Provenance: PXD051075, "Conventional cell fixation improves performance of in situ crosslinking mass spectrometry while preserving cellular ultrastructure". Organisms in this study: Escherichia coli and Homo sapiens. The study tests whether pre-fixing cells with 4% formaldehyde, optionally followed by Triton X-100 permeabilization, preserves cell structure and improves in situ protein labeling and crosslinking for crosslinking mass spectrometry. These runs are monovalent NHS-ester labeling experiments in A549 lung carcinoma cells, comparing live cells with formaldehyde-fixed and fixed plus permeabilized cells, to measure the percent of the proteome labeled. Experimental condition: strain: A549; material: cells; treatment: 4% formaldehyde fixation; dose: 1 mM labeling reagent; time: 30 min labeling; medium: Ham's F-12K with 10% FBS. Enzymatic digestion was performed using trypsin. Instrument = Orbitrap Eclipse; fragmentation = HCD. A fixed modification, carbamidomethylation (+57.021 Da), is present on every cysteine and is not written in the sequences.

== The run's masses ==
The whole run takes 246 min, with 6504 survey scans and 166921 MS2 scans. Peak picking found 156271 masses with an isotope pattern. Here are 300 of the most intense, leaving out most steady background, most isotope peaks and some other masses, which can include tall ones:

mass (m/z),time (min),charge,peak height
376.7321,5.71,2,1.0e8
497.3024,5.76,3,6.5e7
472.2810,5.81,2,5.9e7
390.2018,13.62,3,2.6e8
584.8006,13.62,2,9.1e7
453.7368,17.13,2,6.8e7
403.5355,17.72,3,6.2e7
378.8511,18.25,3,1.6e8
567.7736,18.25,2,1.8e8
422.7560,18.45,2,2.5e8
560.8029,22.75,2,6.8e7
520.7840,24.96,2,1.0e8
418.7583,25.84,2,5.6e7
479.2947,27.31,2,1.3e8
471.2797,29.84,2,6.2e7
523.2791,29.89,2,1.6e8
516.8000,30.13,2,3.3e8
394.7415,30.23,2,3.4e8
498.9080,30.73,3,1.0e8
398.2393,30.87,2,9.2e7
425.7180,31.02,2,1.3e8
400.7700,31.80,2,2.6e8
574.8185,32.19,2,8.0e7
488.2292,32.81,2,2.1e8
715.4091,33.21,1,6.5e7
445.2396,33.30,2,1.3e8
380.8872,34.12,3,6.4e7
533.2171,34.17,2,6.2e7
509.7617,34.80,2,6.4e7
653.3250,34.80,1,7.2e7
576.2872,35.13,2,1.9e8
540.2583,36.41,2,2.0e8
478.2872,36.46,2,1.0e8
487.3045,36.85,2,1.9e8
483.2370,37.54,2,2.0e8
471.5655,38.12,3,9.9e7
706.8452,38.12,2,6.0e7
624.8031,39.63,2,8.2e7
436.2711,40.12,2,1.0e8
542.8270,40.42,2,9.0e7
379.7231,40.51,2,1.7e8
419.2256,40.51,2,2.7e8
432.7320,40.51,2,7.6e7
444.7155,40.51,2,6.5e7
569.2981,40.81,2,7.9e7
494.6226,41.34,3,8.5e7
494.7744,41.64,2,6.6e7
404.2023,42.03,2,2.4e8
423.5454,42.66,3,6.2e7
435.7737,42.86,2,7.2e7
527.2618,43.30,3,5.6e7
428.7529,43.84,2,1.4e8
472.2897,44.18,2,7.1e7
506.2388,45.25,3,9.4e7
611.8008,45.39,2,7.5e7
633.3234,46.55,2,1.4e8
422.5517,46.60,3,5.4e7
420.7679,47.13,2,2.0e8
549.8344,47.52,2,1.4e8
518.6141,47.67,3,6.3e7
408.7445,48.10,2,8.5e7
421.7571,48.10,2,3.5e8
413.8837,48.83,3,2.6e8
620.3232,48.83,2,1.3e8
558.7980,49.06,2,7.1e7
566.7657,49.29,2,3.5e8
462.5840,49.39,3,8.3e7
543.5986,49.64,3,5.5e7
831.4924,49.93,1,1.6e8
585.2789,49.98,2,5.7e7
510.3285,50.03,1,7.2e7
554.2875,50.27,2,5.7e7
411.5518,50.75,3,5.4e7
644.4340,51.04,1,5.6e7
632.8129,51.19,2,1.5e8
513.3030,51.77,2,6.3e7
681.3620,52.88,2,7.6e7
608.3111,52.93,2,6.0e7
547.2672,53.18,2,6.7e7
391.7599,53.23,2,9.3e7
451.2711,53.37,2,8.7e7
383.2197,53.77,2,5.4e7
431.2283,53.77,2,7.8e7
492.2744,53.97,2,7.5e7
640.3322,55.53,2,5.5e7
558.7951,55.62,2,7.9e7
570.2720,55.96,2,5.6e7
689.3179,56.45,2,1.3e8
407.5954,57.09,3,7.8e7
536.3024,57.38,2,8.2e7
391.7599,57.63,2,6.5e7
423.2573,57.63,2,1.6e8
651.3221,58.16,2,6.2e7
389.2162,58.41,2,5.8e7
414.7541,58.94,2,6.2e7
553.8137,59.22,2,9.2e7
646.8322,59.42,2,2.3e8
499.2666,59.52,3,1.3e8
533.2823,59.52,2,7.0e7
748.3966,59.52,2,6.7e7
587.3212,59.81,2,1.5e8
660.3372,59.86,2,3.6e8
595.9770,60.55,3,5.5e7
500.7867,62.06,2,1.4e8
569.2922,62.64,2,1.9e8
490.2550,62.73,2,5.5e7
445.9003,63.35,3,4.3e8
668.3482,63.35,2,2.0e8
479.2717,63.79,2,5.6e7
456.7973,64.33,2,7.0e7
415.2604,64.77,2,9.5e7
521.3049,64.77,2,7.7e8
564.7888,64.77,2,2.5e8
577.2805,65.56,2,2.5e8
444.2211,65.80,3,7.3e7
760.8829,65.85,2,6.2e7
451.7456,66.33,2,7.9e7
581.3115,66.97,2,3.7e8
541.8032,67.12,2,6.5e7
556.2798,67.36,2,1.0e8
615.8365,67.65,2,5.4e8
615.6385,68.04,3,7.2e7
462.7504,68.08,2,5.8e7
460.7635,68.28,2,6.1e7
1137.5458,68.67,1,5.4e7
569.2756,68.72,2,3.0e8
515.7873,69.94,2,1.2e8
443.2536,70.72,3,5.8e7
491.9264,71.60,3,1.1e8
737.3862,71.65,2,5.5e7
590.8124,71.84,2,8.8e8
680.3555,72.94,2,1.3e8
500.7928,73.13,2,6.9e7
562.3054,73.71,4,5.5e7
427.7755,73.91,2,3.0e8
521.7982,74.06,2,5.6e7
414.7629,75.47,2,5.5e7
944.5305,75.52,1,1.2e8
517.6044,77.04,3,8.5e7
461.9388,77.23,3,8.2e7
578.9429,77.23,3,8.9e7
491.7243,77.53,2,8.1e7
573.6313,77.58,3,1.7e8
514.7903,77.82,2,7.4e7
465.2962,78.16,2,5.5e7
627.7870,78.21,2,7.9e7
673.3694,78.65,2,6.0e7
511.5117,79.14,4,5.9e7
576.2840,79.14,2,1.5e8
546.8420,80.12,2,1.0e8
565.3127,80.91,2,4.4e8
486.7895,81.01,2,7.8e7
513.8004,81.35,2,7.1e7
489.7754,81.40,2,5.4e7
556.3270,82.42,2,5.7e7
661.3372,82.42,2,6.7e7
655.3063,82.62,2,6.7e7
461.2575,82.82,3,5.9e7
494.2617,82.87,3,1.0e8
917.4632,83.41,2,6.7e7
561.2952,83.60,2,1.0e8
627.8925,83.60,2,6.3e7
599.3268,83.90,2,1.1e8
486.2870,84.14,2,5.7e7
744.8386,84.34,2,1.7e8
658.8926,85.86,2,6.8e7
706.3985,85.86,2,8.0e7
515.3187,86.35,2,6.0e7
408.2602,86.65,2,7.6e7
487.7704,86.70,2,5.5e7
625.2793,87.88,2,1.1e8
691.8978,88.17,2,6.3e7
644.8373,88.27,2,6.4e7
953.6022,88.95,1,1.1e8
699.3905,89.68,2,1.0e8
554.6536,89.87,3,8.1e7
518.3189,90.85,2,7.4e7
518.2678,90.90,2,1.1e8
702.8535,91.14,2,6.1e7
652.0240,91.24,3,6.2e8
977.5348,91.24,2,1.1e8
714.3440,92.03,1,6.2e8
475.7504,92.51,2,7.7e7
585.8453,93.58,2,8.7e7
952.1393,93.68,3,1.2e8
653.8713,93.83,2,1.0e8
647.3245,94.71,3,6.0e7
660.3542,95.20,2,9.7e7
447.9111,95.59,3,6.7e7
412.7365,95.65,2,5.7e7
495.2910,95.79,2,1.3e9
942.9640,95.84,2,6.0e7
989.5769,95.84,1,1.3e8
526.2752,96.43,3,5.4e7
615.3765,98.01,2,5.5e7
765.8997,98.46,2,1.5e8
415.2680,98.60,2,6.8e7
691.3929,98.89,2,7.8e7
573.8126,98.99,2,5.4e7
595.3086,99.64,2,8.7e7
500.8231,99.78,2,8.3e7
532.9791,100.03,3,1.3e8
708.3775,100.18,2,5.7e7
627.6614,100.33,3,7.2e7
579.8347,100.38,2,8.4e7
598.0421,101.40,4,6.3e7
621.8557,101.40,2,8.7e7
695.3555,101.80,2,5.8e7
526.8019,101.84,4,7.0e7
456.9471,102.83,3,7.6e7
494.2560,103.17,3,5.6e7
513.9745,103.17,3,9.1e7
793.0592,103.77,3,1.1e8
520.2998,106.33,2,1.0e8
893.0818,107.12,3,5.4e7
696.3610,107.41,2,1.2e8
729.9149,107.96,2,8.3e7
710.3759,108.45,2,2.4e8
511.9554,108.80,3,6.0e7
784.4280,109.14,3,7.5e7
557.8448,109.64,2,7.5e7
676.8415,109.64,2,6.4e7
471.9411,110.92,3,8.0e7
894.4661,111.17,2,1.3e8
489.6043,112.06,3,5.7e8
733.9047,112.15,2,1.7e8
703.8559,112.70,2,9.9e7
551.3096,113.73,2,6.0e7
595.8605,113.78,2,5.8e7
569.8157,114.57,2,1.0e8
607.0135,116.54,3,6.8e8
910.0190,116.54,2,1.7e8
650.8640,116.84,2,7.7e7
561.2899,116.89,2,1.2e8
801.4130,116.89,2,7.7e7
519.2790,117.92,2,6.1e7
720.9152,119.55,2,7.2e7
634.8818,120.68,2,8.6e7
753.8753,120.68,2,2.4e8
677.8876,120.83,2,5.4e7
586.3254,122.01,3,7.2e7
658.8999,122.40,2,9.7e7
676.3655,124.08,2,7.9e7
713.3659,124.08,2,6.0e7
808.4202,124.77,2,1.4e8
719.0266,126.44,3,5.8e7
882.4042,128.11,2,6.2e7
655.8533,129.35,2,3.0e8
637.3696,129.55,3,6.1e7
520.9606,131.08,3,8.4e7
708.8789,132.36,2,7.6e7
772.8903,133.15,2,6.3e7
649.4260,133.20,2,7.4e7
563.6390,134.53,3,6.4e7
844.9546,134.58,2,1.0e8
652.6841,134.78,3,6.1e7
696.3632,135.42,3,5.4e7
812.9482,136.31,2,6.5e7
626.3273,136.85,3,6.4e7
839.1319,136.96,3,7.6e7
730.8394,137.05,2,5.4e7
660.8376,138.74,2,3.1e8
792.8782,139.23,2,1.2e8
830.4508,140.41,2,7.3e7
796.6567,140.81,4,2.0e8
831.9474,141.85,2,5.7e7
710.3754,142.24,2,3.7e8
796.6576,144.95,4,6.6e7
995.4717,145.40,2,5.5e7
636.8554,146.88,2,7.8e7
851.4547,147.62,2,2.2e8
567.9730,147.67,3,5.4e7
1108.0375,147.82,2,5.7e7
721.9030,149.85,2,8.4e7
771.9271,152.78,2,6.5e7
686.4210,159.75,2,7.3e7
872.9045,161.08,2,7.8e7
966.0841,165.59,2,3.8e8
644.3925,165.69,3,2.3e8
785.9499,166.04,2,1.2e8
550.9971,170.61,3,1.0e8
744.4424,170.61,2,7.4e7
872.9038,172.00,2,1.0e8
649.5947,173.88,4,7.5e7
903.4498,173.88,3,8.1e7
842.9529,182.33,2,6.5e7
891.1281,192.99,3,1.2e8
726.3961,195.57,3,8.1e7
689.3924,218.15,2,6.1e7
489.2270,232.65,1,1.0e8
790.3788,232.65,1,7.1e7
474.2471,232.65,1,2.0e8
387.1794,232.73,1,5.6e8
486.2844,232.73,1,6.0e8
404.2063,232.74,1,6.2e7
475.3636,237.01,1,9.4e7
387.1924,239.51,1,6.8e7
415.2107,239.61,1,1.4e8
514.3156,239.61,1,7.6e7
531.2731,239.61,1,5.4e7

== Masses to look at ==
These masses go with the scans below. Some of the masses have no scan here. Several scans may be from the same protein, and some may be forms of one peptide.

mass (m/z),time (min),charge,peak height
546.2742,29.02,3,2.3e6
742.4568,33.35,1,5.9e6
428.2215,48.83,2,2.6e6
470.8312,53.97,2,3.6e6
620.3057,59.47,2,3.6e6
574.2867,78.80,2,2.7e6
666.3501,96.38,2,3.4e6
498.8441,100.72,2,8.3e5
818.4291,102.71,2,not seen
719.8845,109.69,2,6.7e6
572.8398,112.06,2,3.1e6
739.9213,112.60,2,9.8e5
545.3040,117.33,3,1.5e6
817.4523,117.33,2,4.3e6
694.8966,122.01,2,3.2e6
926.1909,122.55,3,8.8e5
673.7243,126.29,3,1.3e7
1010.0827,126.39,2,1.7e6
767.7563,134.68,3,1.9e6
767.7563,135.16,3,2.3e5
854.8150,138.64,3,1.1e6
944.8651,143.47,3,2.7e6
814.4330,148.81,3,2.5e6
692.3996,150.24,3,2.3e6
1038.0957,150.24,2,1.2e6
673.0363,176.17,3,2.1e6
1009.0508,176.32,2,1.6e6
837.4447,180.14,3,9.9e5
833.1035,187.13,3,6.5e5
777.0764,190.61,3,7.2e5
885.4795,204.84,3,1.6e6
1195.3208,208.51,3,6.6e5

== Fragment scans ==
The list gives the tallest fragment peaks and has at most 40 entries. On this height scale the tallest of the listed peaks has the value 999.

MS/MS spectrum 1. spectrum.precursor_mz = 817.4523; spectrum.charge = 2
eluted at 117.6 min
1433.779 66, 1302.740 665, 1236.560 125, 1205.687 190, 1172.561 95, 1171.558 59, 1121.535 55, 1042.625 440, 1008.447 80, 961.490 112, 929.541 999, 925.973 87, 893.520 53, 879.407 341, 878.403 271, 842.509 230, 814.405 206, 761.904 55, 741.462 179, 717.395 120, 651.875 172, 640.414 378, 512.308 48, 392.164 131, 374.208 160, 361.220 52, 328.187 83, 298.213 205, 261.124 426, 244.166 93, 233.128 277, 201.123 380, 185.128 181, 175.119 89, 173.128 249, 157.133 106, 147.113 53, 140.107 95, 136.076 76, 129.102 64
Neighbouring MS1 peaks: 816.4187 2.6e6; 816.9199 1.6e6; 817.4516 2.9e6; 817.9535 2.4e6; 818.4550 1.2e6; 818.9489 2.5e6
Possible sequences:
1. TVMPYISTTPAK(+56.03)LR: very likely
Protein: Integrin beta-1 (ITGB1, P05556)
Interpreted peaks:
- 175.119: y1
- 640.414: y5
- 741.462: y6
- 842.509: y7
- 929.541: y8
- 1042.625: y9
- 1205.687: y10
- 1302.740: y11
- 651.875: y11++
- 1433.779: y12
- 717.395: y12++
- 201.123: b2
- 173.128: a2
- 233.128: int. PY-CO
- 261.124: int. PY
- 298.213: int. K(+56.03)L
- 374.208: int. PYI
- 392.164: int. MPY
- 136.076: imm(Y)

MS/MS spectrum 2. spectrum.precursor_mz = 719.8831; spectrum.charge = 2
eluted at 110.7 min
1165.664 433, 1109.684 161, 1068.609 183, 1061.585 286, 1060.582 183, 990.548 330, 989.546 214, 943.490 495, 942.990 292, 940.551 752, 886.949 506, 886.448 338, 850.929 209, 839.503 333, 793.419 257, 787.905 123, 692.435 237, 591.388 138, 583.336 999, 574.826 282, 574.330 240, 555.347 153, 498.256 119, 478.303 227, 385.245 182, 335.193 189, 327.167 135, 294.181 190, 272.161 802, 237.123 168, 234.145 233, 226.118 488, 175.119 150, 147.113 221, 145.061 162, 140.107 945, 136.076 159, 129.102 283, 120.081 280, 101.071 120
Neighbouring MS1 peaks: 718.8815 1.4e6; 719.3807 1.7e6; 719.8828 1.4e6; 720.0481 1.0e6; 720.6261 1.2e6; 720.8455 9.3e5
Possible sequences:
1. SGEPQTFTLK(+56.03)FK: very likely
Protein: Integrin beta-1 (ITGB1, P05556)
Interpreted peaks:
- 147.113: y1
- 294.181: y2
- 478.303: y3
- 591.388: y4
- 692.435: y5
- 839.503: y6
- 940.551: y7
- 1068.609: y8
- 1165.664: y9
- 583.336: y9++
- 145.061: b2
- 129.102: y1-H2O
- 574.330: y9-H2O++
- 574.826: y9-NH3++
- 327.167: int. PQT
- 101.071: imm(Q)
- 120.081: imm(F)

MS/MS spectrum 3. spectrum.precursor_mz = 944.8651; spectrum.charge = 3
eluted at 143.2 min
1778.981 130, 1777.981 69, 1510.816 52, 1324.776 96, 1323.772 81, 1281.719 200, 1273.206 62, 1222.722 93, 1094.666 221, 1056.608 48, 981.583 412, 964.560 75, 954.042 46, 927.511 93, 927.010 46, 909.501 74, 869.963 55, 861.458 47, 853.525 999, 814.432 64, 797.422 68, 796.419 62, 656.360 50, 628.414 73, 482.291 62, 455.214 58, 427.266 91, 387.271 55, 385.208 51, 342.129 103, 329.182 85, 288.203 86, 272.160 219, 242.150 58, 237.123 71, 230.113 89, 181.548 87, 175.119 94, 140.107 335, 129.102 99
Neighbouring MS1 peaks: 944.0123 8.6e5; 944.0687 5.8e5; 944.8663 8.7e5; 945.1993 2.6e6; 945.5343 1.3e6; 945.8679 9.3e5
Possible sequences:
1. SK(+56.03)GTAEK(+56.03)LKPEDITQIQPQQLVLR: very likely
Protein: Integrin beta-1 (ITGB1, P05556)
Interpreted peaks:
- 175.119: y1
- 288.203: y2
- 387.271: y3
- 628.414: y5
- 853.525: y7
- 427.266: y7++
- 981.583: y8
- 1094.666: y9
- 1222.722: y10
- 1323.772: y11
- 1777.981: y15
- 272.160: b2
- 329.182: b3
- 814.432: b7
- 927.511: b8
- 869.963: b15++
- 1273.206: b22++
- 964.560: y8-NH3
- 796.419: b7-H2O
- 909.501: b8-H2O
- 797.422: b14-NH3++
- 861.458: b15-NH3++
- 230.113: int. TQ
- 242.150: int. K(+56.03)G
- 342.129: int. PED
- 385.208: int. AEK(+56.03)
- 455.214: int. PEDI
- 1324.776: y11 13C
- 1778.981: y15 13C

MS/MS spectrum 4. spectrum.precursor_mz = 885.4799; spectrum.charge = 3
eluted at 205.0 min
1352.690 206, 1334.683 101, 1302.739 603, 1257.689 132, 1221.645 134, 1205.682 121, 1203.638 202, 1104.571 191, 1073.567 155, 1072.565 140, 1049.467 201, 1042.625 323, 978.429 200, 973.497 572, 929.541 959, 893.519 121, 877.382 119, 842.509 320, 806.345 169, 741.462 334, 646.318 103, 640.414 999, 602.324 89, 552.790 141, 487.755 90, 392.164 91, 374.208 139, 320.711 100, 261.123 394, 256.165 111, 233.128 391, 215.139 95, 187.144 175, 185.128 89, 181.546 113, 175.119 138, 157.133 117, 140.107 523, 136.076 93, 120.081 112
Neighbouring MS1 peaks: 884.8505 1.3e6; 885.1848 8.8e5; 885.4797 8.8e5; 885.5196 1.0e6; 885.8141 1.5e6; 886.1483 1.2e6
Possible sequences: no confident match

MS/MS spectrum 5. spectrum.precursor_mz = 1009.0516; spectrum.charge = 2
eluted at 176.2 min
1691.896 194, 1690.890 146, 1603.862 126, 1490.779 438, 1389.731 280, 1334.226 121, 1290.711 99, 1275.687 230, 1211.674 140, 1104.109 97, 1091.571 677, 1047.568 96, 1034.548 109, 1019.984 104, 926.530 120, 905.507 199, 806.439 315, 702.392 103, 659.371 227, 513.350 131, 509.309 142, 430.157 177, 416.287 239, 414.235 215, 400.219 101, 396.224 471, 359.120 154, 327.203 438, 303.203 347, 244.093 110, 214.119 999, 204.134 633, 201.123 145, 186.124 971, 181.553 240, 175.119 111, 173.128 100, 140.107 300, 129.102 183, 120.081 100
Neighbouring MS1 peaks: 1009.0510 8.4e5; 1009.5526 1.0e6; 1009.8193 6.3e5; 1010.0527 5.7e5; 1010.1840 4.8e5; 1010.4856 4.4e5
Possible sequences:
1. NVLSLTNK(+56.03)GEVFNELVGK: very likely
Protein: Integrin beta-1 (ITGB1, P05556)
Interpreted peaks:
- 204.134: y2
- 303.203: y3
- 416.287: y4
- 659.371: y6
- 806.439: y7
- 905.507: y8
- 1034.548: y9
- 1091.571: y10
- 1275.687: y11
- 1389.731: y12
- 1490.779: y13
- 1603.862: y14
- 1690.890: y15
- 214.119: b2
- 327.203: b3
- 414.235: b4
- 926.530: b8
- 1211.674: b11
- 129.102: y1-H2O
- 396.224: b4-H2O
- 509.309: b5-H2O
- 186.124: a2
- 173.128: int. LS-CO
- 201.123: int. LS
- 244.093: int. NE
- 400.219: int. TNK(+56.03)
- 120.081: imm(F)
- 1691.896: y15 13C

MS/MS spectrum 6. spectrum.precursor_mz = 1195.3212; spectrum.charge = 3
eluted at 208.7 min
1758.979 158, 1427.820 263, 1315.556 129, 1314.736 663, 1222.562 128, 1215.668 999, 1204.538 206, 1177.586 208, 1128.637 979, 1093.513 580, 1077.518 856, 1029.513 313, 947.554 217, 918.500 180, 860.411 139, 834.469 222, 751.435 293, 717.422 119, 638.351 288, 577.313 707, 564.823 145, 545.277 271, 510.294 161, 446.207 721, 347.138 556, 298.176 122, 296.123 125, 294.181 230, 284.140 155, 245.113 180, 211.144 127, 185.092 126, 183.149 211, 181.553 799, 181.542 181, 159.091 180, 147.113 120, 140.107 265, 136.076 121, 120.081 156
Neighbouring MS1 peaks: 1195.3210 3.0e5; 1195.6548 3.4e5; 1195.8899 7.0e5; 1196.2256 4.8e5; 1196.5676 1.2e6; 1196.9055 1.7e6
Possible sequences:
1. SMQVVPLDK(+56.03)QITIIDSPSFIVSPLNSSSALALR with an M+1 precursor: toss-up
Protein: Guanine nucleotide-binding protein-like 3 (GNL3, Q9BVP2), if the peptide is right
Interpreted peaks:
- 717.422: y7
- 918.500: y9
- 1128.637: y11
- 564.823: y11++
- 1215.668: y12
- 1314.736: y13
- 1427.820: y14
- 1758.979: y17
- 347.138: b3
- 446.207: b4
- 545.277: b5
- 183.149: int. PL-CO
- 185.092: int. SP
- 211.144: int. PL
- 298.176: int. SPL
- 510.294: int. PLDK(+56.03)
- 638.351: int. PLDK(+56.03)Q
- 751.435: int. PLDK(+56.03)QI
- 120.081: imm(F)

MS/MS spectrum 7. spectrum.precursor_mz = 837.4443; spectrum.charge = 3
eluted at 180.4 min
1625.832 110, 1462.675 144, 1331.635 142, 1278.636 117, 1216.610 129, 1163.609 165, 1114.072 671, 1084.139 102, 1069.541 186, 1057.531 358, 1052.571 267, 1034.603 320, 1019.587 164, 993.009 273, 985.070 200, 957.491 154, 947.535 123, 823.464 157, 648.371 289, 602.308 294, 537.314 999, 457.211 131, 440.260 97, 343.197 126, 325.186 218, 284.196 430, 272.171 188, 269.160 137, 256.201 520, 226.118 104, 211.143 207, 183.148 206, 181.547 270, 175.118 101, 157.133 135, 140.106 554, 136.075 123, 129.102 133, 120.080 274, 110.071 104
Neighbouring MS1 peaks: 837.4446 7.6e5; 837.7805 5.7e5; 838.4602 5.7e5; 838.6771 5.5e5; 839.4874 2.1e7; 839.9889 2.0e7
Possible sequences:
1. K(+56.03)VIEASDVVLEVLDARDPLGCR: toss-up
Protein: Guanine nucleotide-binding protein-like 3 (GNL3, Q9BVP2), if the peptide is right
Interpreted peaks:
- 175.118: y1
- 602.308: y5
- 957.491: y17++
- 993.009: y18++
- 1057.531: y19++
- 1114.072: y20++
- 1163.609: y21++
- 284.196: b2
- 157.133: a1
- 256.201: a2

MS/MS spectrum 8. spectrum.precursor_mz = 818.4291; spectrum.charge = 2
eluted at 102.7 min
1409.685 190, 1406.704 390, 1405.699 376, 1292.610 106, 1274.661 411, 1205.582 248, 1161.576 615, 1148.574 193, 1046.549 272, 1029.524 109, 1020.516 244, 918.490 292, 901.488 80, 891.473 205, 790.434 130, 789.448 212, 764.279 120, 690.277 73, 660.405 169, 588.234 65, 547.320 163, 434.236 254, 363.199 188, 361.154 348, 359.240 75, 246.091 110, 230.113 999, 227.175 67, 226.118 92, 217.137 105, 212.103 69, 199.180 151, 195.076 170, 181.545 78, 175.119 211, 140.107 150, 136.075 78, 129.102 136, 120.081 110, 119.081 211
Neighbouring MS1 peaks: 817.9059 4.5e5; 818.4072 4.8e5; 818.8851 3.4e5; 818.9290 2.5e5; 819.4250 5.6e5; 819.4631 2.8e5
Possible sequences:
1. LLGGFQETCSK(+56.03)AIR: very likely
Protein: Guanine nucleotide-binding protein-like 3 (GNL3, Q9BVP2)
Interpreted peaks:
- 175.119: y1
- 359.240: y3
- 891.473: y7
- 1020.516: y8
- 1148.574: y9
- 1409.685: y12
- 227.175: b2
- 199.180: a2
- 120.081: imm(F)

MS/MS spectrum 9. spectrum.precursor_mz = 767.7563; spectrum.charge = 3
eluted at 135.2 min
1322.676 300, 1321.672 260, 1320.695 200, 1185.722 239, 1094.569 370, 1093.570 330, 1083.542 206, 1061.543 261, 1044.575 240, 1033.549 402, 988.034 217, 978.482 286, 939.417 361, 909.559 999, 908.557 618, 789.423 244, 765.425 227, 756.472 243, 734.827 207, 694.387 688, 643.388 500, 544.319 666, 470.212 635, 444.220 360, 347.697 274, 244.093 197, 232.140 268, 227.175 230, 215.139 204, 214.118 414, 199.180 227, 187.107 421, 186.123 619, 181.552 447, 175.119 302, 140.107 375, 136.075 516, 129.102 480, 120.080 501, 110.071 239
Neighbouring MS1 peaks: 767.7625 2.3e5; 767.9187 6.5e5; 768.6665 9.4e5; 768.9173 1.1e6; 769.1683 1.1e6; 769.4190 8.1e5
Possible sequences:
1. NVLSLTNKGEVFNELVGK(+56.03)QR: toss-up
Protein: Integrin beta-1 (ITGB1, P05556), if the peptide is right
Interpreted peaks:
- 175.119: y1
- 544.319: y4
- 643.388: y5
- 756.472: y6
- 988.034: y17++
- 1044.575: y18++
- 214.118: b2
- 186.123: a2
- 120.080: imm(F)

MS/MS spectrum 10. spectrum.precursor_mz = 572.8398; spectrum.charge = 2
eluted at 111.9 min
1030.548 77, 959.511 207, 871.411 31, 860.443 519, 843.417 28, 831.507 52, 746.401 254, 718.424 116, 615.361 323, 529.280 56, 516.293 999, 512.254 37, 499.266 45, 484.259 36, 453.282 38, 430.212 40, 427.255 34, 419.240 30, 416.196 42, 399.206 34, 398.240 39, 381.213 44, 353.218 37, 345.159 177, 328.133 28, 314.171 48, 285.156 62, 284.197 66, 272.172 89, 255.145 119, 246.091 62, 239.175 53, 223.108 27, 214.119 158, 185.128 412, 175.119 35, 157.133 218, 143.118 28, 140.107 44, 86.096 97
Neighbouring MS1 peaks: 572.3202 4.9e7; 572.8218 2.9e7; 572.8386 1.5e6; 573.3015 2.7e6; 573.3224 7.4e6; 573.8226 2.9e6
Possible sequences:
1. K(+56.03)ELPTVVFR: long shot
Protein: Guanine nucleotide-binding protein-like 3 (GNL3, Q9BVP2), if the peptide is right
Interpreted peaks:
- 175.119: y1
- 718.424: y6
- 831.507: y7
- 314.171: b2
- 427.255: b3
- 157.133: a1
- 86.096: imm(L/I)

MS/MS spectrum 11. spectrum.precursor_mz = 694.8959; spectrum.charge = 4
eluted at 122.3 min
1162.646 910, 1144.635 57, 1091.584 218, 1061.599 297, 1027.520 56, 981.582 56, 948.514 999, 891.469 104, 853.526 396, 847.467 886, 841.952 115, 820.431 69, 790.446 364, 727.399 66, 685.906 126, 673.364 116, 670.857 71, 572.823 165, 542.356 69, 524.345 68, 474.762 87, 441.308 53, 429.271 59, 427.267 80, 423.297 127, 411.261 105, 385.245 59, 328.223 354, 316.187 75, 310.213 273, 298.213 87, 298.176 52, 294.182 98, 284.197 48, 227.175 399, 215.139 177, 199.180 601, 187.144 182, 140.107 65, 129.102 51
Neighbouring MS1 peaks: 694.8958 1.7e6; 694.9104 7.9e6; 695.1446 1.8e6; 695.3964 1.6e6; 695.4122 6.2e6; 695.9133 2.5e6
Possible sequences:
1. SK(+56.03)GTAEKLKPEDITQIQPQQLVLR: long shot
2. SKGTAEKLK(+56.03)PEDITQIQPQQLVLR: long shot
3. SKGTAEK(+56.03)LKPEDITQIQPQQLVLR: long shot
Protein: Integrin beta-1 (ITGB1, P05556), if the peptide is right
Interpreted peaks (top candidate):
- 853.526: y7
- 427.267: y7++
- 981.582: y8
- 670.857: b12++
- 727.399: b13++
- 841.952: b15++

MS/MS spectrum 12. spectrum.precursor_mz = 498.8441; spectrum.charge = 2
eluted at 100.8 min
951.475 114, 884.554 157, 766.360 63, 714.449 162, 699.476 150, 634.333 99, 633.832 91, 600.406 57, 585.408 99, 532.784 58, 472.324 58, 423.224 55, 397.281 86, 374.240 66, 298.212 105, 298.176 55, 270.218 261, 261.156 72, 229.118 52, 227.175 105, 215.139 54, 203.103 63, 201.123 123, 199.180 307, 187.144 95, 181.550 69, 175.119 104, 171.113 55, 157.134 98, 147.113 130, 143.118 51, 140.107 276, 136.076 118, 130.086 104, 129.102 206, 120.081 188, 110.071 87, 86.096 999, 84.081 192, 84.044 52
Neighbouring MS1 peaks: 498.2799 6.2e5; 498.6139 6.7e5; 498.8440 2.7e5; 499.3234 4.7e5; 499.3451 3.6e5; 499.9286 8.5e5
Possible sequences:
1. K(+56.03)LVLILNK: very likely
Protein: Guanine nucleotide-binding protein-like 3 (GNL3, Q9BVP2)
Interpreted peaks:
- 147.113: y1
- 261.156: y2
- 374.240: y3
- 600.406: y5
- 699.476: y6
- 298.212: b2
- 397.281: b3
- 129.102: y1-H2O
- 130.086: y1-NH3
- 157.134: a1
- 270.218: a2
- 84.081: imm(K-NH3)
- 86.096: imm(L/I)

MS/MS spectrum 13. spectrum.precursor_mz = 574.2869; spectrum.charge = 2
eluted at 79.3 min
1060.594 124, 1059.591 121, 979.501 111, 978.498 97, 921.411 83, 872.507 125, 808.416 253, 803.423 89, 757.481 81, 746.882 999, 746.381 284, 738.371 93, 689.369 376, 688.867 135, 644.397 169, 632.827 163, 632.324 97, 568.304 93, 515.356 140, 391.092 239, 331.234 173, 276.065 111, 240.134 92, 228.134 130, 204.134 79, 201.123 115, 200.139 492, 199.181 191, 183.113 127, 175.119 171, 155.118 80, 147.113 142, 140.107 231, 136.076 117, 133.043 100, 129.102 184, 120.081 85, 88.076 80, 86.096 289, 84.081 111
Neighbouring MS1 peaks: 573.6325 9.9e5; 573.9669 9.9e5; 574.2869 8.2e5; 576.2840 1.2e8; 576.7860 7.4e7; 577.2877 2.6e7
Possible sequences:
1. CDDLEALK(+56.03)K: very likely
Protein: Integrin beta-1 (ITGB1, P05556)
Interpreted peaks:
- 147.113: y1
- 331.234: y2
- 515.356: y4
- 644.397: y5
- 757.481: y6
- 872.507: y7
- 276.065: b2
- 391.092: b3
- 129.102: y1-H2O
- 133.043: a1
- 84.081: imm(K-NH3)
- 86.096: imm(L/I)

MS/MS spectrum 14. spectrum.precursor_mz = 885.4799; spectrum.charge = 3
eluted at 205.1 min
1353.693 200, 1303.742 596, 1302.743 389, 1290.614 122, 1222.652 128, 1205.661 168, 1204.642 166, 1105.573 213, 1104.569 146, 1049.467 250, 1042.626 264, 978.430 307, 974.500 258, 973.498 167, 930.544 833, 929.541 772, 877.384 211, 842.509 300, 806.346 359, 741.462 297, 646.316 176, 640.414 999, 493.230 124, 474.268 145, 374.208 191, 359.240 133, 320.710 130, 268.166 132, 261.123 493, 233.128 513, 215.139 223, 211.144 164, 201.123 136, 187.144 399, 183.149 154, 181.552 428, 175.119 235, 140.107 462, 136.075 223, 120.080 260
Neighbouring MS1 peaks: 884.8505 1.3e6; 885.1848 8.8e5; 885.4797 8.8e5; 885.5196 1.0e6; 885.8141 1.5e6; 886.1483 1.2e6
Possible sequences:
1. IGFGSFVEK(+56.03)TVMPYISTTPAK(+56.03)LR: long shot
Protein: Integrin beta-1 (ITGB1, P05556), if the peptide is right
Interpreted peaks:
- 175.119: y1
- 640.414: y5
- 320.710: y5++
- 741.462: y6
- 842.509: y7
- 929.541: y8
- 1042.626: y9
- 1302.743: y11
- 1104.569: b10-H2O
- 374.208: int. PYI
- 120.080: imm(F)
- 136.075: imm(Y)
- 930.544: y8 13C
- 1303.742: y11 13C

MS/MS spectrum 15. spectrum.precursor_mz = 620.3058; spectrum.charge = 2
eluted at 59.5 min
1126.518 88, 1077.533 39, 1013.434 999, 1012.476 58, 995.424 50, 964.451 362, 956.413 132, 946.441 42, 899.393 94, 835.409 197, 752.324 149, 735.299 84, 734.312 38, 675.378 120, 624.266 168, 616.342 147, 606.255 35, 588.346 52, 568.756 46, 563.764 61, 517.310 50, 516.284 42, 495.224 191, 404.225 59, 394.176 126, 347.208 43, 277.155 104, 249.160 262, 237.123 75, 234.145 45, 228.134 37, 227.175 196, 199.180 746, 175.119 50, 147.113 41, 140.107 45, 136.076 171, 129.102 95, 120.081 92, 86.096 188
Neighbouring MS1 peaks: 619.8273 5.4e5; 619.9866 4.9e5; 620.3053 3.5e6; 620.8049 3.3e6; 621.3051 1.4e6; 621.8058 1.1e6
Relative to scan 8, the neutral mass is about 396.25 Da lighter. Shared peaks include that scan's b2. Moved by the same mass: scan 8's y7 to 495.224 (y4 here), y8 to 624.266 (y5 here), y9 to 752.324 (y6 here), y12 to 1013.434 (y9 here).
Possible sequences:
1. LLGGFQETCSK: near certain
Protein: Guanine nucleotide-binding protein-like 3 (GNL3, Q9BVP2)
Interpreted peaks:
- 147.113: y1
- 234.145: y2
- 394.176: y3
- 495.224: y4
- 624.266: y5
- 752.324: y6
- 899.393: y7
- 956.413: y8
- 1013.434: y9
- 1126.518: y10
- 563.764: y10++
- 227.175: b2
- 616.342: b6
- 129.102: y1-H2O
- 606.255: y5-H2O
- 734.312: y6-H2O
- 735.299: y6-NH3
- 995.424: y9-H2O
- 199.180: a2
- 228.134: int. LGG
- 86.096: imm(L/I)
- 120.081: imm(F)
Further peaks fit a co-eluting peptide: YLECSALTQR, 2+, precursor 620.80. Ions: y1 175.119, b2 277.155, y3 404.225, y4 517.310, y5 588.346, y6 675.378, y7 835.409, y8 964.451, y9 1077.533

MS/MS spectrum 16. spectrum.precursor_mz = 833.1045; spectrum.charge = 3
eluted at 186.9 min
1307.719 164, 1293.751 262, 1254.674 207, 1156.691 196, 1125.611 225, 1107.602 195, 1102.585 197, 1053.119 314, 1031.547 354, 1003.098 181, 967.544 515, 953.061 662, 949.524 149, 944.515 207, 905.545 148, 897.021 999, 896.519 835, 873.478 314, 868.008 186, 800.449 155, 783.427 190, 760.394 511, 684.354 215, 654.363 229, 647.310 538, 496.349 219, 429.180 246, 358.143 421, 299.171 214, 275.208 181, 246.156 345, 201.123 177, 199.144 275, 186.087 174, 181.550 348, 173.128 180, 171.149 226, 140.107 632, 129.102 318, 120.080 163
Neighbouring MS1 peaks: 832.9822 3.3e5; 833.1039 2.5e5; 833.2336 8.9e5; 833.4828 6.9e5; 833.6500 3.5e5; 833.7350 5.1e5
Possible sequences:
1. SPASIEVVK(+56.03)PMEAASAILSQADAR: toss-up
Protein: Guanine nucleotide-binding protein-like 3 (GNL3, Q9BVP2), if the peptide is right
Interpreted peaks:
- 246.156: y2
- 647.310: y6
- 760.394: y7
- 873.478: y8
- 944.515: y9
- 1031.547: y10
- 1102.585: y11
- 684.354: b7
- 783.427: b8
- 967.544: b9
- 358.143: int. PME
- 429.180: int. PMEA

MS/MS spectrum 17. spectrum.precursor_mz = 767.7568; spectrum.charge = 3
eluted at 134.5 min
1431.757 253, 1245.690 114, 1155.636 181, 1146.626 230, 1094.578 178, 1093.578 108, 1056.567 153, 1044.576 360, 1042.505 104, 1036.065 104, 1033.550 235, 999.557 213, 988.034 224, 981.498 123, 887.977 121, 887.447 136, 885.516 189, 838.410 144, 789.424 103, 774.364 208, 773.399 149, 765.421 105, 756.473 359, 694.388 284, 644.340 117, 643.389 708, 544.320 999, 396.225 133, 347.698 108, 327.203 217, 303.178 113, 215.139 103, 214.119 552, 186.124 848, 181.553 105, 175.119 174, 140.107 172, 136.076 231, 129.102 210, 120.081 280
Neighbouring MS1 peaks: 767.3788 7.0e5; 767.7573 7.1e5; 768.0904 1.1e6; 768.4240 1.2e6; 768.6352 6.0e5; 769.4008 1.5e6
Possible sequences:
1. NVLSLTNKGEVFNELVGK(+56.03)QR: very likely
Protein: Integrin beta-1 (ITGB1, P05556)
Interpreted peaks:
- 175.119: y1
- 303.178: y2
- 544.320: y4
- 643.389: y5
- 756.473: y6
- 885.516: y7
- 999.557: y8
- 1146.626: y9
- 1245.690: y10
- 1431.757: y12
- 887.977: y15++
- 988.034: y17++
- 1044.576: y18++
- 214.119: b2
- 327.203: b3
- 1056.567: b10
- 1155.636: b11
- 773.399: b14++
- 1036.065: y18-NH3++
- 396.225: b4-H2O
- 186.124: a2
- 215.139: int. LT
- 120.081: imm(F)

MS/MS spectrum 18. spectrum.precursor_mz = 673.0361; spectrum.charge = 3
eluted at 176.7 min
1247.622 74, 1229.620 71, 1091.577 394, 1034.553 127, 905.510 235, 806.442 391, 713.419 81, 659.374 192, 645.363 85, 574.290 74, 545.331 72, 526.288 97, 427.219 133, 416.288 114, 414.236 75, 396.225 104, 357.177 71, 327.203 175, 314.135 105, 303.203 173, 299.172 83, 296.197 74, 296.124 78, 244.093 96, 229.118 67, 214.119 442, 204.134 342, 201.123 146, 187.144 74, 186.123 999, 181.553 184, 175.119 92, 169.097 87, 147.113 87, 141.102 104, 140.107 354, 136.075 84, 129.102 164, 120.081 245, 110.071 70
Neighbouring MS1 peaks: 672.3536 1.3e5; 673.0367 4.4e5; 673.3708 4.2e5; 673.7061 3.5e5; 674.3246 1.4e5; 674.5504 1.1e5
The same neutral mass as scan 5, at another charge. The peaks in common include scan 5's y2, y3, y4, y6, y7, y8, y9 and y10.
Possible sequences:
1. NVLSLTNK(+56.03)GEVFNELVGK: very likely
Protein: Integrin beta-1 (ITGB1, P05556)
Interpreted peaks:
- 147.113: y1
- 204.134: y2
- 303.203: y3
- 416.288: y4
- 545.331: y5
- 659.374: y6
- 806.442: y7
- 905.510: y8
- 1034.553: y9
- 1091.577: y10
- 214.119: b2
- 327.203: b3
- 414.236: b4
- 129.102: y1-H2O
- 396.225: b4-H2O
- 186.123: a2
- 201.123: int. LS
- 229.118: int. EV
- 244.093: int. NE
- 299.172: int. NK(+56.03)
- 357.177: int. NEL
- 120.081: imm(F)

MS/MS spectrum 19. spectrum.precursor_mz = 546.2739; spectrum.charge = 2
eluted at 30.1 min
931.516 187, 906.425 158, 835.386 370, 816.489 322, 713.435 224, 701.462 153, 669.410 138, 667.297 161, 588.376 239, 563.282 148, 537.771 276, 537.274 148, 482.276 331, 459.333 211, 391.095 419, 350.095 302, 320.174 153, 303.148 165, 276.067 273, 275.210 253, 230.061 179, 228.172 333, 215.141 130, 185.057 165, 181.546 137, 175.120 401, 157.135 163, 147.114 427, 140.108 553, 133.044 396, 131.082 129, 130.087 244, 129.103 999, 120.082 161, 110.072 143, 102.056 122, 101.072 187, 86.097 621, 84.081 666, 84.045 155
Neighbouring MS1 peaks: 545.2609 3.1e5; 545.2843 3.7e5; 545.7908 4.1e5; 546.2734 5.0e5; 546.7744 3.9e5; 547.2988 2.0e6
Against scan 13, the neutral mass is about 56.03 Da lighter. Recurring here: that scan's b2, b3 and y1. Shifted by that mass: that scan's y2 to 275.210, y4 to 459.333, y5 to 588.376, y6 to 701.462, y7 to 816.489.
Possible sequences:
1. CDDLEALKK: near certain
Protein: Integrin beta-1 (ITGB1, P05556)
Interpreted peaks:
- 147.114: y1
- 275.210: y2
- 459.333: y4
- 588.376: y5
- 701.462: y6
- 816.489: y7
- 931.516: y8
- 276.067: b2
- 391.095: b3
- 129.103: y1-H2O
- 130.087: y1-NH3
- 133.044: a1
- 537.274: precursor-H2O++
- 84.045: imm(E-H2O)
- 84.081: imm(K-NH3)
- 86.097: imm(L/I)
- 102.056: imm(E)

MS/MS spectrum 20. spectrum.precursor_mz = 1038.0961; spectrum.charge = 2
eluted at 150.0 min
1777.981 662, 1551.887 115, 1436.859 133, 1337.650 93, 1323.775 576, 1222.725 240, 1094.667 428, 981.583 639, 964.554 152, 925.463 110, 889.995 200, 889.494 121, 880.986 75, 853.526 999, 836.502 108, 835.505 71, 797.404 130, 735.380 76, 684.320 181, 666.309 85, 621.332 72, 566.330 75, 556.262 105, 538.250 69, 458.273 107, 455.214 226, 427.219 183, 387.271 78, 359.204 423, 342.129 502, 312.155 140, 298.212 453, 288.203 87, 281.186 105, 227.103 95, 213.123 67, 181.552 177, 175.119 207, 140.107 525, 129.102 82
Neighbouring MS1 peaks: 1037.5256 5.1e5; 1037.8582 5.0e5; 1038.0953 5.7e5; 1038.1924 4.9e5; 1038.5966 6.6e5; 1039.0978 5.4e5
Relative to scan 3, this peptide measures about 757.40 Da lighter. Shared peaks include that scan's y2, y3, y7, y8, y9, y10, y11 and y15.
Possible sequences:
1. LK(+56.03)PEDITQIQPQQLVLR: very likely
Protein: Integrin beta-1 (ITGB1, P05556)
Interpreted peaks:
- 175.119: y1
- 288.203: y2
- 387.271: y3
- 853.526: y7
- 981.583: y8
- 1094.667: y9
- 1222.725: y10
- 1323.775: y11
- 1436.859: y12
- 1551.887: y13
- 1777.981: y15
- 889.494: y15++
- 298.212: b2
- 836.502: y7-NH3
- 964.554: y8-NH3
- 880.986: y15-NH3++
- 281.186: b2-NH3
- 227.103: int. PE
- 342.129: int. PED
- 455.214: int. PEDI
- 556.262: int. PEDIT
- 566.330: int. PQQLV
- 684.320: int. PEDITQ
- 889.995: y15++ 13C

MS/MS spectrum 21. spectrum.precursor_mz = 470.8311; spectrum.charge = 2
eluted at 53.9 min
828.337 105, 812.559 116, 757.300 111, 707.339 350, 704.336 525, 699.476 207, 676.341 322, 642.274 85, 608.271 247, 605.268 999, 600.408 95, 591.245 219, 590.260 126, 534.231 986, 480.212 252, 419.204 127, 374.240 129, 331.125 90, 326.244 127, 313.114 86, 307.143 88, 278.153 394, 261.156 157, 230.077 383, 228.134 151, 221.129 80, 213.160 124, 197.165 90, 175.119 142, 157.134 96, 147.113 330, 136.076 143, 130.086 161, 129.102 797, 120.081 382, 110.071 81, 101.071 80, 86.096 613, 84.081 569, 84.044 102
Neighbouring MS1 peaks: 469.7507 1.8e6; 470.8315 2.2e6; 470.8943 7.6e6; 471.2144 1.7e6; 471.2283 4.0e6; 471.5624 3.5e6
Against scan 12, the neutral mass is about 56.03 Da lighter. The peaks in common include that scan's y1, y2, y3, y5 and y6.
Possible sequences:
1. KLVLILNK: near certain
Protein: Guanine nucleotide-binding protein-like 3 (GNL3, Q9BVP2)
Interpreted peaks:
- 147.113: y1
- 261.156: y2
- 374.240: y3
- 600.408: y5
- 699.476: y6
- 812.559: y7
- 129.102: y1-H2O
- 130.086: y1-NH3
- 84.081: imm(K-NH3)
- 86.096: imm(L/I)
Further peaks fit a co-eluting peptide: RFDDAVVQSDMK, 3+, precursor 470.89. Ions: y2 278.153, b3 419.204, y4 480.212, b4 534.231, b5 605.268, y5 608.271, b6 704.336, y6 707.339

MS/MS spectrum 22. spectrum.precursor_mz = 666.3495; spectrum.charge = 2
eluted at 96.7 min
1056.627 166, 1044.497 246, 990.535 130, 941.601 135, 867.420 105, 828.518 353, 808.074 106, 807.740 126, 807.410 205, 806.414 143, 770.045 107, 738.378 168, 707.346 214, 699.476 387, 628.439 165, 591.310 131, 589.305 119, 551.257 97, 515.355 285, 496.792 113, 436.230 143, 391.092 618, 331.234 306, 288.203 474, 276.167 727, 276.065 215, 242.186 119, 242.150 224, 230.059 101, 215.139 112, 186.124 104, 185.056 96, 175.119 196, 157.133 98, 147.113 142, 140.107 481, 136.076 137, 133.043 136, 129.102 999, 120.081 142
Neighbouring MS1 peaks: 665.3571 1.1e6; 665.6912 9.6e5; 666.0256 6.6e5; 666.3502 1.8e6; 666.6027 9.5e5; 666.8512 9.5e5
Compared with scan 13, this peptide measures about 184.13 Da heavier. The peaks in common include that scan's b2, b3, y1 and y2. Moved by the same mass: that scan's y4 to 699.476 (y5 here), y5 to 828.518 (y6 here), y6 to 941.601 (y7 here), y7 to 1056.627 (y8 here).
Possible sequences:
1. CDDLEALK(+56.03)K(+56.03)K: very likely
Protein: Integrin beta-1 (ITGB1, P05556)
Interpreted peaks:
- 147.113: y1
- 331.234: y2
- 515.355: y3
- 628.439: y4
- 699.476: y5
- 828.518: y6
- 941.601: y7
- 1056.627: y8
- 276.065: b2
- 391.092: b3
- 129.102: y1-H2O
- 133.043: a1

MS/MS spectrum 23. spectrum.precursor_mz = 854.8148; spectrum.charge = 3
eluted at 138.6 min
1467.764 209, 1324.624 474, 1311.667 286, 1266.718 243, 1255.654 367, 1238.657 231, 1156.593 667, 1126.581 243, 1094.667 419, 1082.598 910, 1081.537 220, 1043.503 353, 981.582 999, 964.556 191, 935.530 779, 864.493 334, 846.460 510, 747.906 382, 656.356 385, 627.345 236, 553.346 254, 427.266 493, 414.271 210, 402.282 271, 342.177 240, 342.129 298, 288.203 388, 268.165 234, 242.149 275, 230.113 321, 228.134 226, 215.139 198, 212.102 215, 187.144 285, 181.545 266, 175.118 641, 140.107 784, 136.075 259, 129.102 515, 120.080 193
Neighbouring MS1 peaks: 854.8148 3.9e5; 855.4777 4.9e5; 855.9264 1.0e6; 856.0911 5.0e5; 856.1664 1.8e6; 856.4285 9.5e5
Possible sequences:
1. GTAEK(+56.03)LKPEDITQIQPQQLVLR with an M+1 precursor: long shot
2. GTAEKLK(+56.03)PEDITQIQPQQLVLR with an M+1 precursor: long shot
Protein: Integrin beta-1 (ITGB1, P05556), if the peptide is right
Interpreted peaks (top candidate):
- 175.118: y1
- 288.203: y2
- 427.266: y7++
- 981.582: y8
- 1094.667: y9
- 230.113: b3
- 656.356: b6
- 1238.657: b11
- 1467.764: b13
- 964.556: y8-NH3
- 212.102: b3-H2O
- 342.129: int. PED

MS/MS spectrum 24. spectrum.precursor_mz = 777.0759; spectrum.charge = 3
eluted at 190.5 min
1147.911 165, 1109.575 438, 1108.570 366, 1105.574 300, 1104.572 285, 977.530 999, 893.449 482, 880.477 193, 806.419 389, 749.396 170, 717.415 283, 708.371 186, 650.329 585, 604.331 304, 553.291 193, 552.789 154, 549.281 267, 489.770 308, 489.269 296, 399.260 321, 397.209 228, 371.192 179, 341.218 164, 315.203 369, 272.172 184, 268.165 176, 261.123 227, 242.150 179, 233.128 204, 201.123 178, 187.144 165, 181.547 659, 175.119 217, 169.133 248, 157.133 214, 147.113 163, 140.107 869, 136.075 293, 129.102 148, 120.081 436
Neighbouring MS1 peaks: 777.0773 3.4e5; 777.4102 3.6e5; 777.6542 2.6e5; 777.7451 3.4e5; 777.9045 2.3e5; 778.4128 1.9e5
Possible sequences:
1. IGFGSFVEK(+56.03)TVMPYISTTPAK: toss-up
Protein: Integrin beta-1 (ITGB1, P05556), if the peptide is right
Interpreted peaks:
- 147.113: y1
- 315.203: y3
- 604.331: y6
- 717.415: y7
- 880.477: y8
- 977.530: y9
- 489.269: y9++
- 1108.570: y10
- 708.371: b7
- 129.102: y1-H2O
- 201.123: y2-NH3
- 1104.572: b10-H2O
- 552.789: b10-H2O++
- 233.128: int. PY-CO
- 261.123: int. PY
- 371.192: int. TTPA
- 120.081: imm(F)
- 136.075: imm(Y)
- 489.770: y9++ 13C
- 553.291: b10-H2O++ 13C
- 1105.574: b10-H2O 13C
- 1109.575: y10 13C

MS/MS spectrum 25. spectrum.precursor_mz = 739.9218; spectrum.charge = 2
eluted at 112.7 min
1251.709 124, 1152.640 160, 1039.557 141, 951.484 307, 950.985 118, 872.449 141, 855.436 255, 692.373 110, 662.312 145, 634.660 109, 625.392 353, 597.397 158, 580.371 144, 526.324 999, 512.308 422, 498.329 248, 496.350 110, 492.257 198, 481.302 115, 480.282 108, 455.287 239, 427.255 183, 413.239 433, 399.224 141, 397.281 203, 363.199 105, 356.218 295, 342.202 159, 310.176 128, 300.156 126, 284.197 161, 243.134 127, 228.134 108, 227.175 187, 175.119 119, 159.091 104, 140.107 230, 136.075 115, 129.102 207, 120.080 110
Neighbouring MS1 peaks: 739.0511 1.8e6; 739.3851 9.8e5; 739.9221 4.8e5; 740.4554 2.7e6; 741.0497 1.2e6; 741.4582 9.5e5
Possible sequences:
1. QVVLK(+56.03)YTVPGYR: very likely
Protein: Guanine nucleotide-binding protein-like 3 (GNL3, Q9BVP2)
Interpreted peaks:
- 175.119: y1
- 492.257: y4
- 692.373: y6
- 855.436: y7
- 1039.557: y8
- 1152.640: y9
- 1251.709: y10
- 228.134: b2
- 310.176: b3-NH3
- 136.075: imm(Y)

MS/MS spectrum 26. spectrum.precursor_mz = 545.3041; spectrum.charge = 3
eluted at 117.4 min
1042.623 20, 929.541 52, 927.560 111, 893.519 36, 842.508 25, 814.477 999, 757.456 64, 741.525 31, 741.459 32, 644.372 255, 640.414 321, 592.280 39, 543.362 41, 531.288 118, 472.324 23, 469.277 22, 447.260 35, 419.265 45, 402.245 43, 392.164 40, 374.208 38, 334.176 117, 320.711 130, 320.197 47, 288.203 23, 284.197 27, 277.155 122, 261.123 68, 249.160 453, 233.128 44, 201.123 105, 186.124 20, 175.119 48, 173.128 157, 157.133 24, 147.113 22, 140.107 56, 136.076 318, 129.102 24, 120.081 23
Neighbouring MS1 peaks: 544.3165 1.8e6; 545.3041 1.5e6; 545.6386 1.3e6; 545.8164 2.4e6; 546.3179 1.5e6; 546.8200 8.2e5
Same neutral mass as scan 1, in a different charge state and at about the same time. The peaks in common include that scan's b2, y1, y5, y6, y7, y8 and y9.
Possible sequences:
1. TVMPYISTTPAK(+56.03)LR: very likely
Protein: Integrin beta-1 (ITGB1, P05556)
Interpreted peaks:
- 175.119: y1
- 288.203: y2
- 472.324: y3
- 543.362: y4
- 640.414: y5
- 320.711: y5++
- 741.459: y6
- 842.508: y7
- 929.541: y8
- 1042.623: y9
- 201.123: b2
- 592.280: b5
- 173.128: a2
- 374.208: int. PYI
- 392.164: int. MPY
- 136.076: imm(Y)

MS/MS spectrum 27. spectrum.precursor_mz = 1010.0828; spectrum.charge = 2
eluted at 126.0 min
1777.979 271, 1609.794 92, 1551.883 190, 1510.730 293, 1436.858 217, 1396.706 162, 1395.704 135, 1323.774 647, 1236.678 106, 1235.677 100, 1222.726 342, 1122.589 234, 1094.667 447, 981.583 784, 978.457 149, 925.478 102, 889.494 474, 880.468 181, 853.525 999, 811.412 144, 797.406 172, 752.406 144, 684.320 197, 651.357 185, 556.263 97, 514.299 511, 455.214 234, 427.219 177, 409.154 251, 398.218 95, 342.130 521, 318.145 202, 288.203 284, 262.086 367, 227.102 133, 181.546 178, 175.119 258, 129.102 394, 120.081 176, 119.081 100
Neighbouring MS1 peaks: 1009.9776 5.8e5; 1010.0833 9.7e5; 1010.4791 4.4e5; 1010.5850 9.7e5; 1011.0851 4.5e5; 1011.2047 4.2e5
Relative to scan 20, the neutral mass is about 56.03 Da lighter. Shared peaks include scan 20's y8, y9, y10, y11, y12, y13, y15 and y15++.
Possible sequences:
1. LKPEDITQIQPQQLVLR: near certain
Protein: Integrin beta-1 (ITGB1, P05556)
Interpreted peaks:
- 175.119: y1
- 288.203: y2
- 853.525: y7
- 981.583: y8
- 1094.667: y9
- 1222.726: y10
- 1323.774: y11
- 1436.858: y12
- 1551.883: y13
- 1777.979: y15
- 889.494: y15++
- 227.102: int. PE
- 342.130: int. PED
- 455.214: int. PEDI
- 556.263: int. PEDIT
- 684.320: int. PEDITQ
Further peaks fit a co-eluting peptide: TCFVDCLIEQTHPEIR, 2+, precursor 1009.47. Ions: b2 262.086, b3 409.154, y4 514.299, y5 651.357, y6 752.406, y7 880.468, y9 1122.589, y10 1235.677, y11 1395.704, y12 1510.730, y13 1609.794

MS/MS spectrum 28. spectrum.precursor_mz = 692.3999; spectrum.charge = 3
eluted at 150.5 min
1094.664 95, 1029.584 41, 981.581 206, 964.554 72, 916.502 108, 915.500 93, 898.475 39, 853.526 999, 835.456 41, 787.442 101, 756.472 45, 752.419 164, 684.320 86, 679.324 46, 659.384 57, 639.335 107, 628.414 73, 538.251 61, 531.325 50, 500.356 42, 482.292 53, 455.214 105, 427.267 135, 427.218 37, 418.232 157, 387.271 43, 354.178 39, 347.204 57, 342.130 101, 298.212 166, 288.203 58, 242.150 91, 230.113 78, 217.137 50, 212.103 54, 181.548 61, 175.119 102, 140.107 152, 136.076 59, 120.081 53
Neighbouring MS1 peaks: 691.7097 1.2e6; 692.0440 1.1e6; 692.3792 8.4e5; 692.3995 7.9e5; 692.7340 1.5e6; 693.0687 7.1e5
The same neutral mass as scan 20, at another charge and at about the same time. The peaks in common include that scan's b2, y1, y2, y3, y7, y8 and y9.
Possible sequences:
1. LK(+56.03)PEDITQIQPQQLVLR: very likely
Protein: Integrin beta-1 (ITGB1, P05556)
Interpreted peaks:
- 175.119: y1
- 288.203: y2
- 387.271: y3
- 500.356: y4
- 628.414: y5
- 756.472: y6
- 853.526: y7
- 427.267: y7++
- 981.581: y8
- 1094.664: y9
- 298.212: b2
- 639.335: b5
- 752.419: b6
- 964.554: y8-NH3
- 835.456: b7-H2O
- 418.232: b7-H2O++
- 212.103: int. TQ-H2O
- 230.113: int. TQ
- 242.150: int. QI
- 342.130: int. PED
- 354.178: int. QPQ
- 455.214: int. PEDI
- 684.320: int. PEDITQ

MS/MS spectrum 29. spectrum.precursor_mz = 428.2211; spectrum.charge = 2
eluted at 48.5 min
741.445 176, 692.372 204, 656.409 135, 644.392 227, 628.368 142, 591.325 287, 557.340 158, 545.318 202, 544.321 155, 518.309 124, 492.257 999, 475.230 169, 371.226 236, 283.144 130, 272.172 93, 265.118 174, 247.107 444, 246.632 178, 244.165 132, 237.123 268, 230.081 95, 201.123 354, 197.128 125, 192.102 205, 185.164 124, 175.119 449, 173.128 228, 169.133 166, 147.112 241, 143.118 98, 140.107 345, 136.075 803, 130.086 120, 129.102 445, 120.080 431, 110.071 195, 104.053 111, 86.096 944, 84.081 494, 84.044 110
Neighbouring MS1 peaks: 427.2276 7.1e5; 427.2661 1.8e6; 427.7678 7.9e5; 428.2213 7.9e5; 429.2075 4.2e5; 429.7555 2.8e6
Relative to scan 25, this peptide measures about 623.40 Da lighter. The peaks in common include that scan's y1, y4 and y6.
Possible sequences:
1. YTVPGYR: very likely
Protein: Guanine nucleotide-binding protein-like 3 (GNL3, Q9BVP2)
Interpreted peaks:
- 175.119: y1
- 492.257: y4
- 246.632: y4++
- 591.325: y5
- 692.372: y6
- 265.118: b2
- 475.230: y4-NH3
- 247.107: b2-H2O
- 237.123: a2
- 136.075: imm(Y)

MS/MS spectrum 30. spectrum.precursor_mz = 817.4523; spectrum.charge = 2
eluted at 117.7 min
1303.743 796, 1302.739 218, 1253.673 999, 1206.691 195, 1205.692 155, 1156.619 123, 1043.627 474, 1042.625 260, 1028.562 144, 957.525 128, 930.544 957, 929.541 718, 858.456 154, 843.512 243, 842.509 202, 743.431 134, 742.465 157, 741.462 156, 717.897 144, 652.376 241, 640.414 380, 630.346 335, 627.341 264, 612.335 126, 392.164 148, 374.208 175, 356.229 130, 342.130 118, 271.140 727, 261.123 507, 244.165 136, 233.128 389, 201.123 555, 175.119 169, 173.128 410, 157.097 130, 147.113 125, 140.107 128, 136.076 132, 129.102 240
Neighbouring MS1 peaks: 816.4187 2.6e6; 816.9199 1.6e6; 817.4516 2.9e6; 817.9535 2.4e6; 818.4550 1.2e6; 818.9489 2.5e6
Same precursor as scan 1 and at about the same time. Shared peaks include that scan's y1, y5, y6, y7, y8, y9, y10 and y11.
Possible sequences:
1. TVMPYISTTPAK(+56.03)LR: very likely
Protein: Integrin beta-1 (ITGB1, P05556)
Interpreted peaks:
- 175.119: y1
- 640.414: y5
- 741.462: y6
- 842.509: y7
- 929.541: y8
- 1042.625: y9
- 1205.692: y10
- 1302.739: y11
- 201.123: b2
- 173.128: a2
- 374.208: int. PYI
- 392.164: int. MPY
- 136.076: imm(Y)
- 1206.691: y10 13C

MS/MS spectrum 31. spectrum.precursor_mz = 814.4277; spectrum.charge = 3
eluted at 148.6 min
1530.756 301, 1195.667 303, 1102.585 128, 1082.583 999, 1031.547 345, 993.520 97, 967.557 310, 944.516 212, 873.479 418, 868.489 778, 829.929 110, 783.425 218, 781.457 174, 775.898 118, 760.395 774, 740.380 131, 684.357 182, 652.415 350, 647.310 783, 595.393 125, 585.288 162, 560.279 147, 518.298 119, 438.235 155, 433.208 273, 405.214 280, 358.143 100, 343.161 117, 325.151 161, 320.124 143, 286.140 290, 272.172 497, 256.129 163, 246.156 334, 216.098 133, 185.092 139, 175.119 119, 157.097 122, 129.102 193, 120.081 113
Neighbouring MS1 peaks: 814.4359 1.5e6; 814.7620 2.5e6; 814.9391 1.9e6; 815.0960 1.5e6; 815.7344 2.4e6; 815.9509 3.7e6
Possible sequences:
1. SPASIEVVKPMEAASAILSQADAR: near certain
Protein: Guanine nucleotide-binding protein-like 3 (GNL3, Q9BVP2)
Interpreted peaks:
- 175.119: y1
- 246.156: y2
- 560.279: y5
- 647.310: y6
- 760.395: y7
- 873.479: y8
- 944.516: y9
- 1031.547: y10
- 1102.585: y11
- 1530.756: y15
- 829.929: y16++
- 993.520: y19++
- 185.092: b2
- 256.129: b3
- 343.161: b4
- 585.288: b6
- 684.357: b7
- 783.425: b8
- 325.151: b4-H2O
- 438.235: b5-H2O
- 740.380: b15-H2O++
- 775.898: b16-H2O++
- 157.097: a2
- 216.098: int. SQ
- 358.143: int. PME
Further peaks fit a co-eluting peptide: IGDFIDVSEGPLIPR, 2+, precursor 814.44. Ions: y2 272.172, b3 286.140, b4 433.208, y5 595.393, y6 652.415, y7 781.457, y8 868.489, y9 967.557, y10 1082.583, y11 1195.667

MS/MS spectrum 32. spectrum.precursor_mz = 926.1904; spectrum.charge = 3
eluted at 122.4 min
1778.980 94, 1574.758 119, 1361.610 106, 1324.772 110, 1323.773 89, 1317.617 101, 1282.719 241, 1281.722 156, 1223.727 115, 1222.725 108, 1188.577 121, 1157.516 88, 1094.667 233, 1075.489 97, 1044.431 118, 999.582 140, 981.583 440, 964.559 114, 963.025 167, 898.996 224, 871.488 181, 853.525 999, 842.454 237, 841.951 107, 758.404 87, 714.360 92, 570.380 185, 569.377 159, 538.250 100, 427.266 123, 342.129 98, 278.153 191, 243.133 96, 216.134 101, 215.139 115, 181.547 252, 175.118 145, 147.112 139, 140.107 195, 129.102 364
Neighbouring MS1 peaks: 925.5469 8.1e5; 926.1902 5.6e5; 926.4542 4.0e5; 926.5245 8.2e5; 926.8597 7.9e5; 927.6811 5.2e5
Possible sequences:
1. SKGTAEK(+56.03)LKPEDITQIQPQQLVLR: long shot
Protein: Integrin beta-1 (ITGB1, P05556), if the peptide is right
Interpreted peaks:
- 175.118: y1
- 853.525: y7
- 427.266: y7++
- 981.583: y8
- 1094.667: y9
- 1222.725: y10
- 1323.773: y11
- 216.134: b2
- 758.404: b7
- 871.488: b8
- 999.582: b9
- 841.951: b15++
- 964.559: y8-NH3
- 215.139: int. IT
- 342.129: int. PED
- 1223.727: y10 13C
- 1324.772: y11 13C

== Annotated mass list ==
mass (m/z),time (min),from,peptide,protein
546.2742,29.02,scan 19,CDDLEALKK,ITGB1
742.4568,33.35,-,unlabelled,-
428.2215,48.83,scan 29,YTVPGYR,GNL3
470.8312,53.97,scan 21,KLVLILNK,GNL3
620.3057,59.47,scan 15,LLGGFQETCSK,GNL3
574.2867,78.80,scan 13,CDDLEALK(+56.03)K,ITGB1
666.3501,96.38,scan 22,CDDLEALK(+56.03)K(+56.03)K,ITGB1
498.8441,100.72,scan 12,K(+56.03)LVLILNK,GNL3
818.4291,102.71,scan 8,LLGGFQETCSK(+56.03)AIR,GNL3
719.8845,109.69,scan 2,SGEPQTFTLK(+56.03)FK,ITGB1
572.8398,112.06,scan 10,K(+56.03)ELPTVVFR (only a guess),"GNL3, if the peptide is right"
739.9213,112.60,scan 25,QVVLK(+56.03)YTVPGYR,GNL3
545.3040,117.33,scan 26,TVMPYISTTPAK(+56.03)LR,ITGB1
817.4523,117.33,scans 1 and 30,TVMPYISTTPAK(+56.03)LR,ITGB1
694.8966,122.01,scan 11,SK(+56.03)GTAEKLKPEDITQIQPQQLVLR (only a guess),"ITGB1, if the peptide is right"
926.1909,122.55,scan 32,SKGTAEK(+56.03)LKPEDITQIQPQQLVLR (only a guess),"ITGB1, if the peptide is right"
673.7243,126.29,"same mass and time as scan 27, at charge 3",LKPEDITQIQPQQLVLR,ITGB1
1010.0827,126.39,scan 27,LKPEDITQIQPQQLVLR,ITGB1
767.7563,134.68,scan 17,NVLSLTNKGEVFNELVGK(+56.03)QR,ITGB1
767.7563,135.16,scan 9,NVLSLTNKGEVFNELVGK(+56.03)QR (only a guess),"ITGB1, if the peptide is right"
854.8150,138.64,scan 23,GTAEK(+56.03)LKPEDITQIQPQQLVLR with an M+1 precursor (only a guess),"ITGB1, if the peptide is right"
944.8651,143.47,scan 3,SK(+56.03)GTAEK(+56.03)LKPEDITQIQPQQLVLR,ITGB1
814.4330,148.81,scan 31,SPASIEVVKPMEAASAILSQADAR,GNL3
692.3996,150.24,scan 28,LK(+56.03)PEDITQIQPQQLVLR,ITGB1
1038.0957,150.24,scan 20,LK(+56.03)PEDITQIQPQQLVLR,ITGB1
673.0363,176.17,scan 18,NVLSLTNK(+56.03)GEVFNELVGK,ITGB1
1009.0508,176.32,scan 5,NVLSLTNK(+56.03)GEVFNELVGK,ITGB1
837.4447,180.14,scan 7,K(+56.03)VIEASDVVLEVLDARDPLGCR (only a guess),"GNL3, if the peptide is right"
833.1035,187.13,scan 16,SPASIEVVK(+56.03)PMEAASAILSQADAR (only a guess),"GNL3, if the peptide is right"
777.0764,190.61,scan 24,IGFGSFVEK(+56.03)TVMPYISTTPAK (only a guess),"ITGB1, if the peptide is right"
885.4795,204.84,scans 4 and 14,IGFGSFVEK(+56.03)TVMPYISTTPAK(+56.03)LR (only a guess),"ITGB1, if the peptide is right"
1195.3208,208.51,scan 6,SMQVVPLDK(+56.03)QITIIDSPSFIVSPLNSSSALALR with an M+1 precursor (only a guess),"GNL3, if the peptide is right"

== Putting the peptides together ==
- Scans 1, 2, 3, 5, 13, 17, 18, 19, 20, 22, 26, 27, 28 and 30: 8 peptides of Integrin beta-1 (ITGB1, P05556). These scans cover residues 64-73, 99-122, 125-136, 191-204 and 221-240 of its 798 residues. Scans 9, 11, 14, 23, 24 and 32 may belong here too.
- Scans 8, 12, 15, 21, 25, 29 and 31: 6 peptides of Guanine nucleotide-binding protein-like 3 (GNL3, Q9BVP2). These scans cover residues 172-179, 243-256 and 324-359 of its 549 residues. Scans 6, 7, 10 and 16 may belong here too.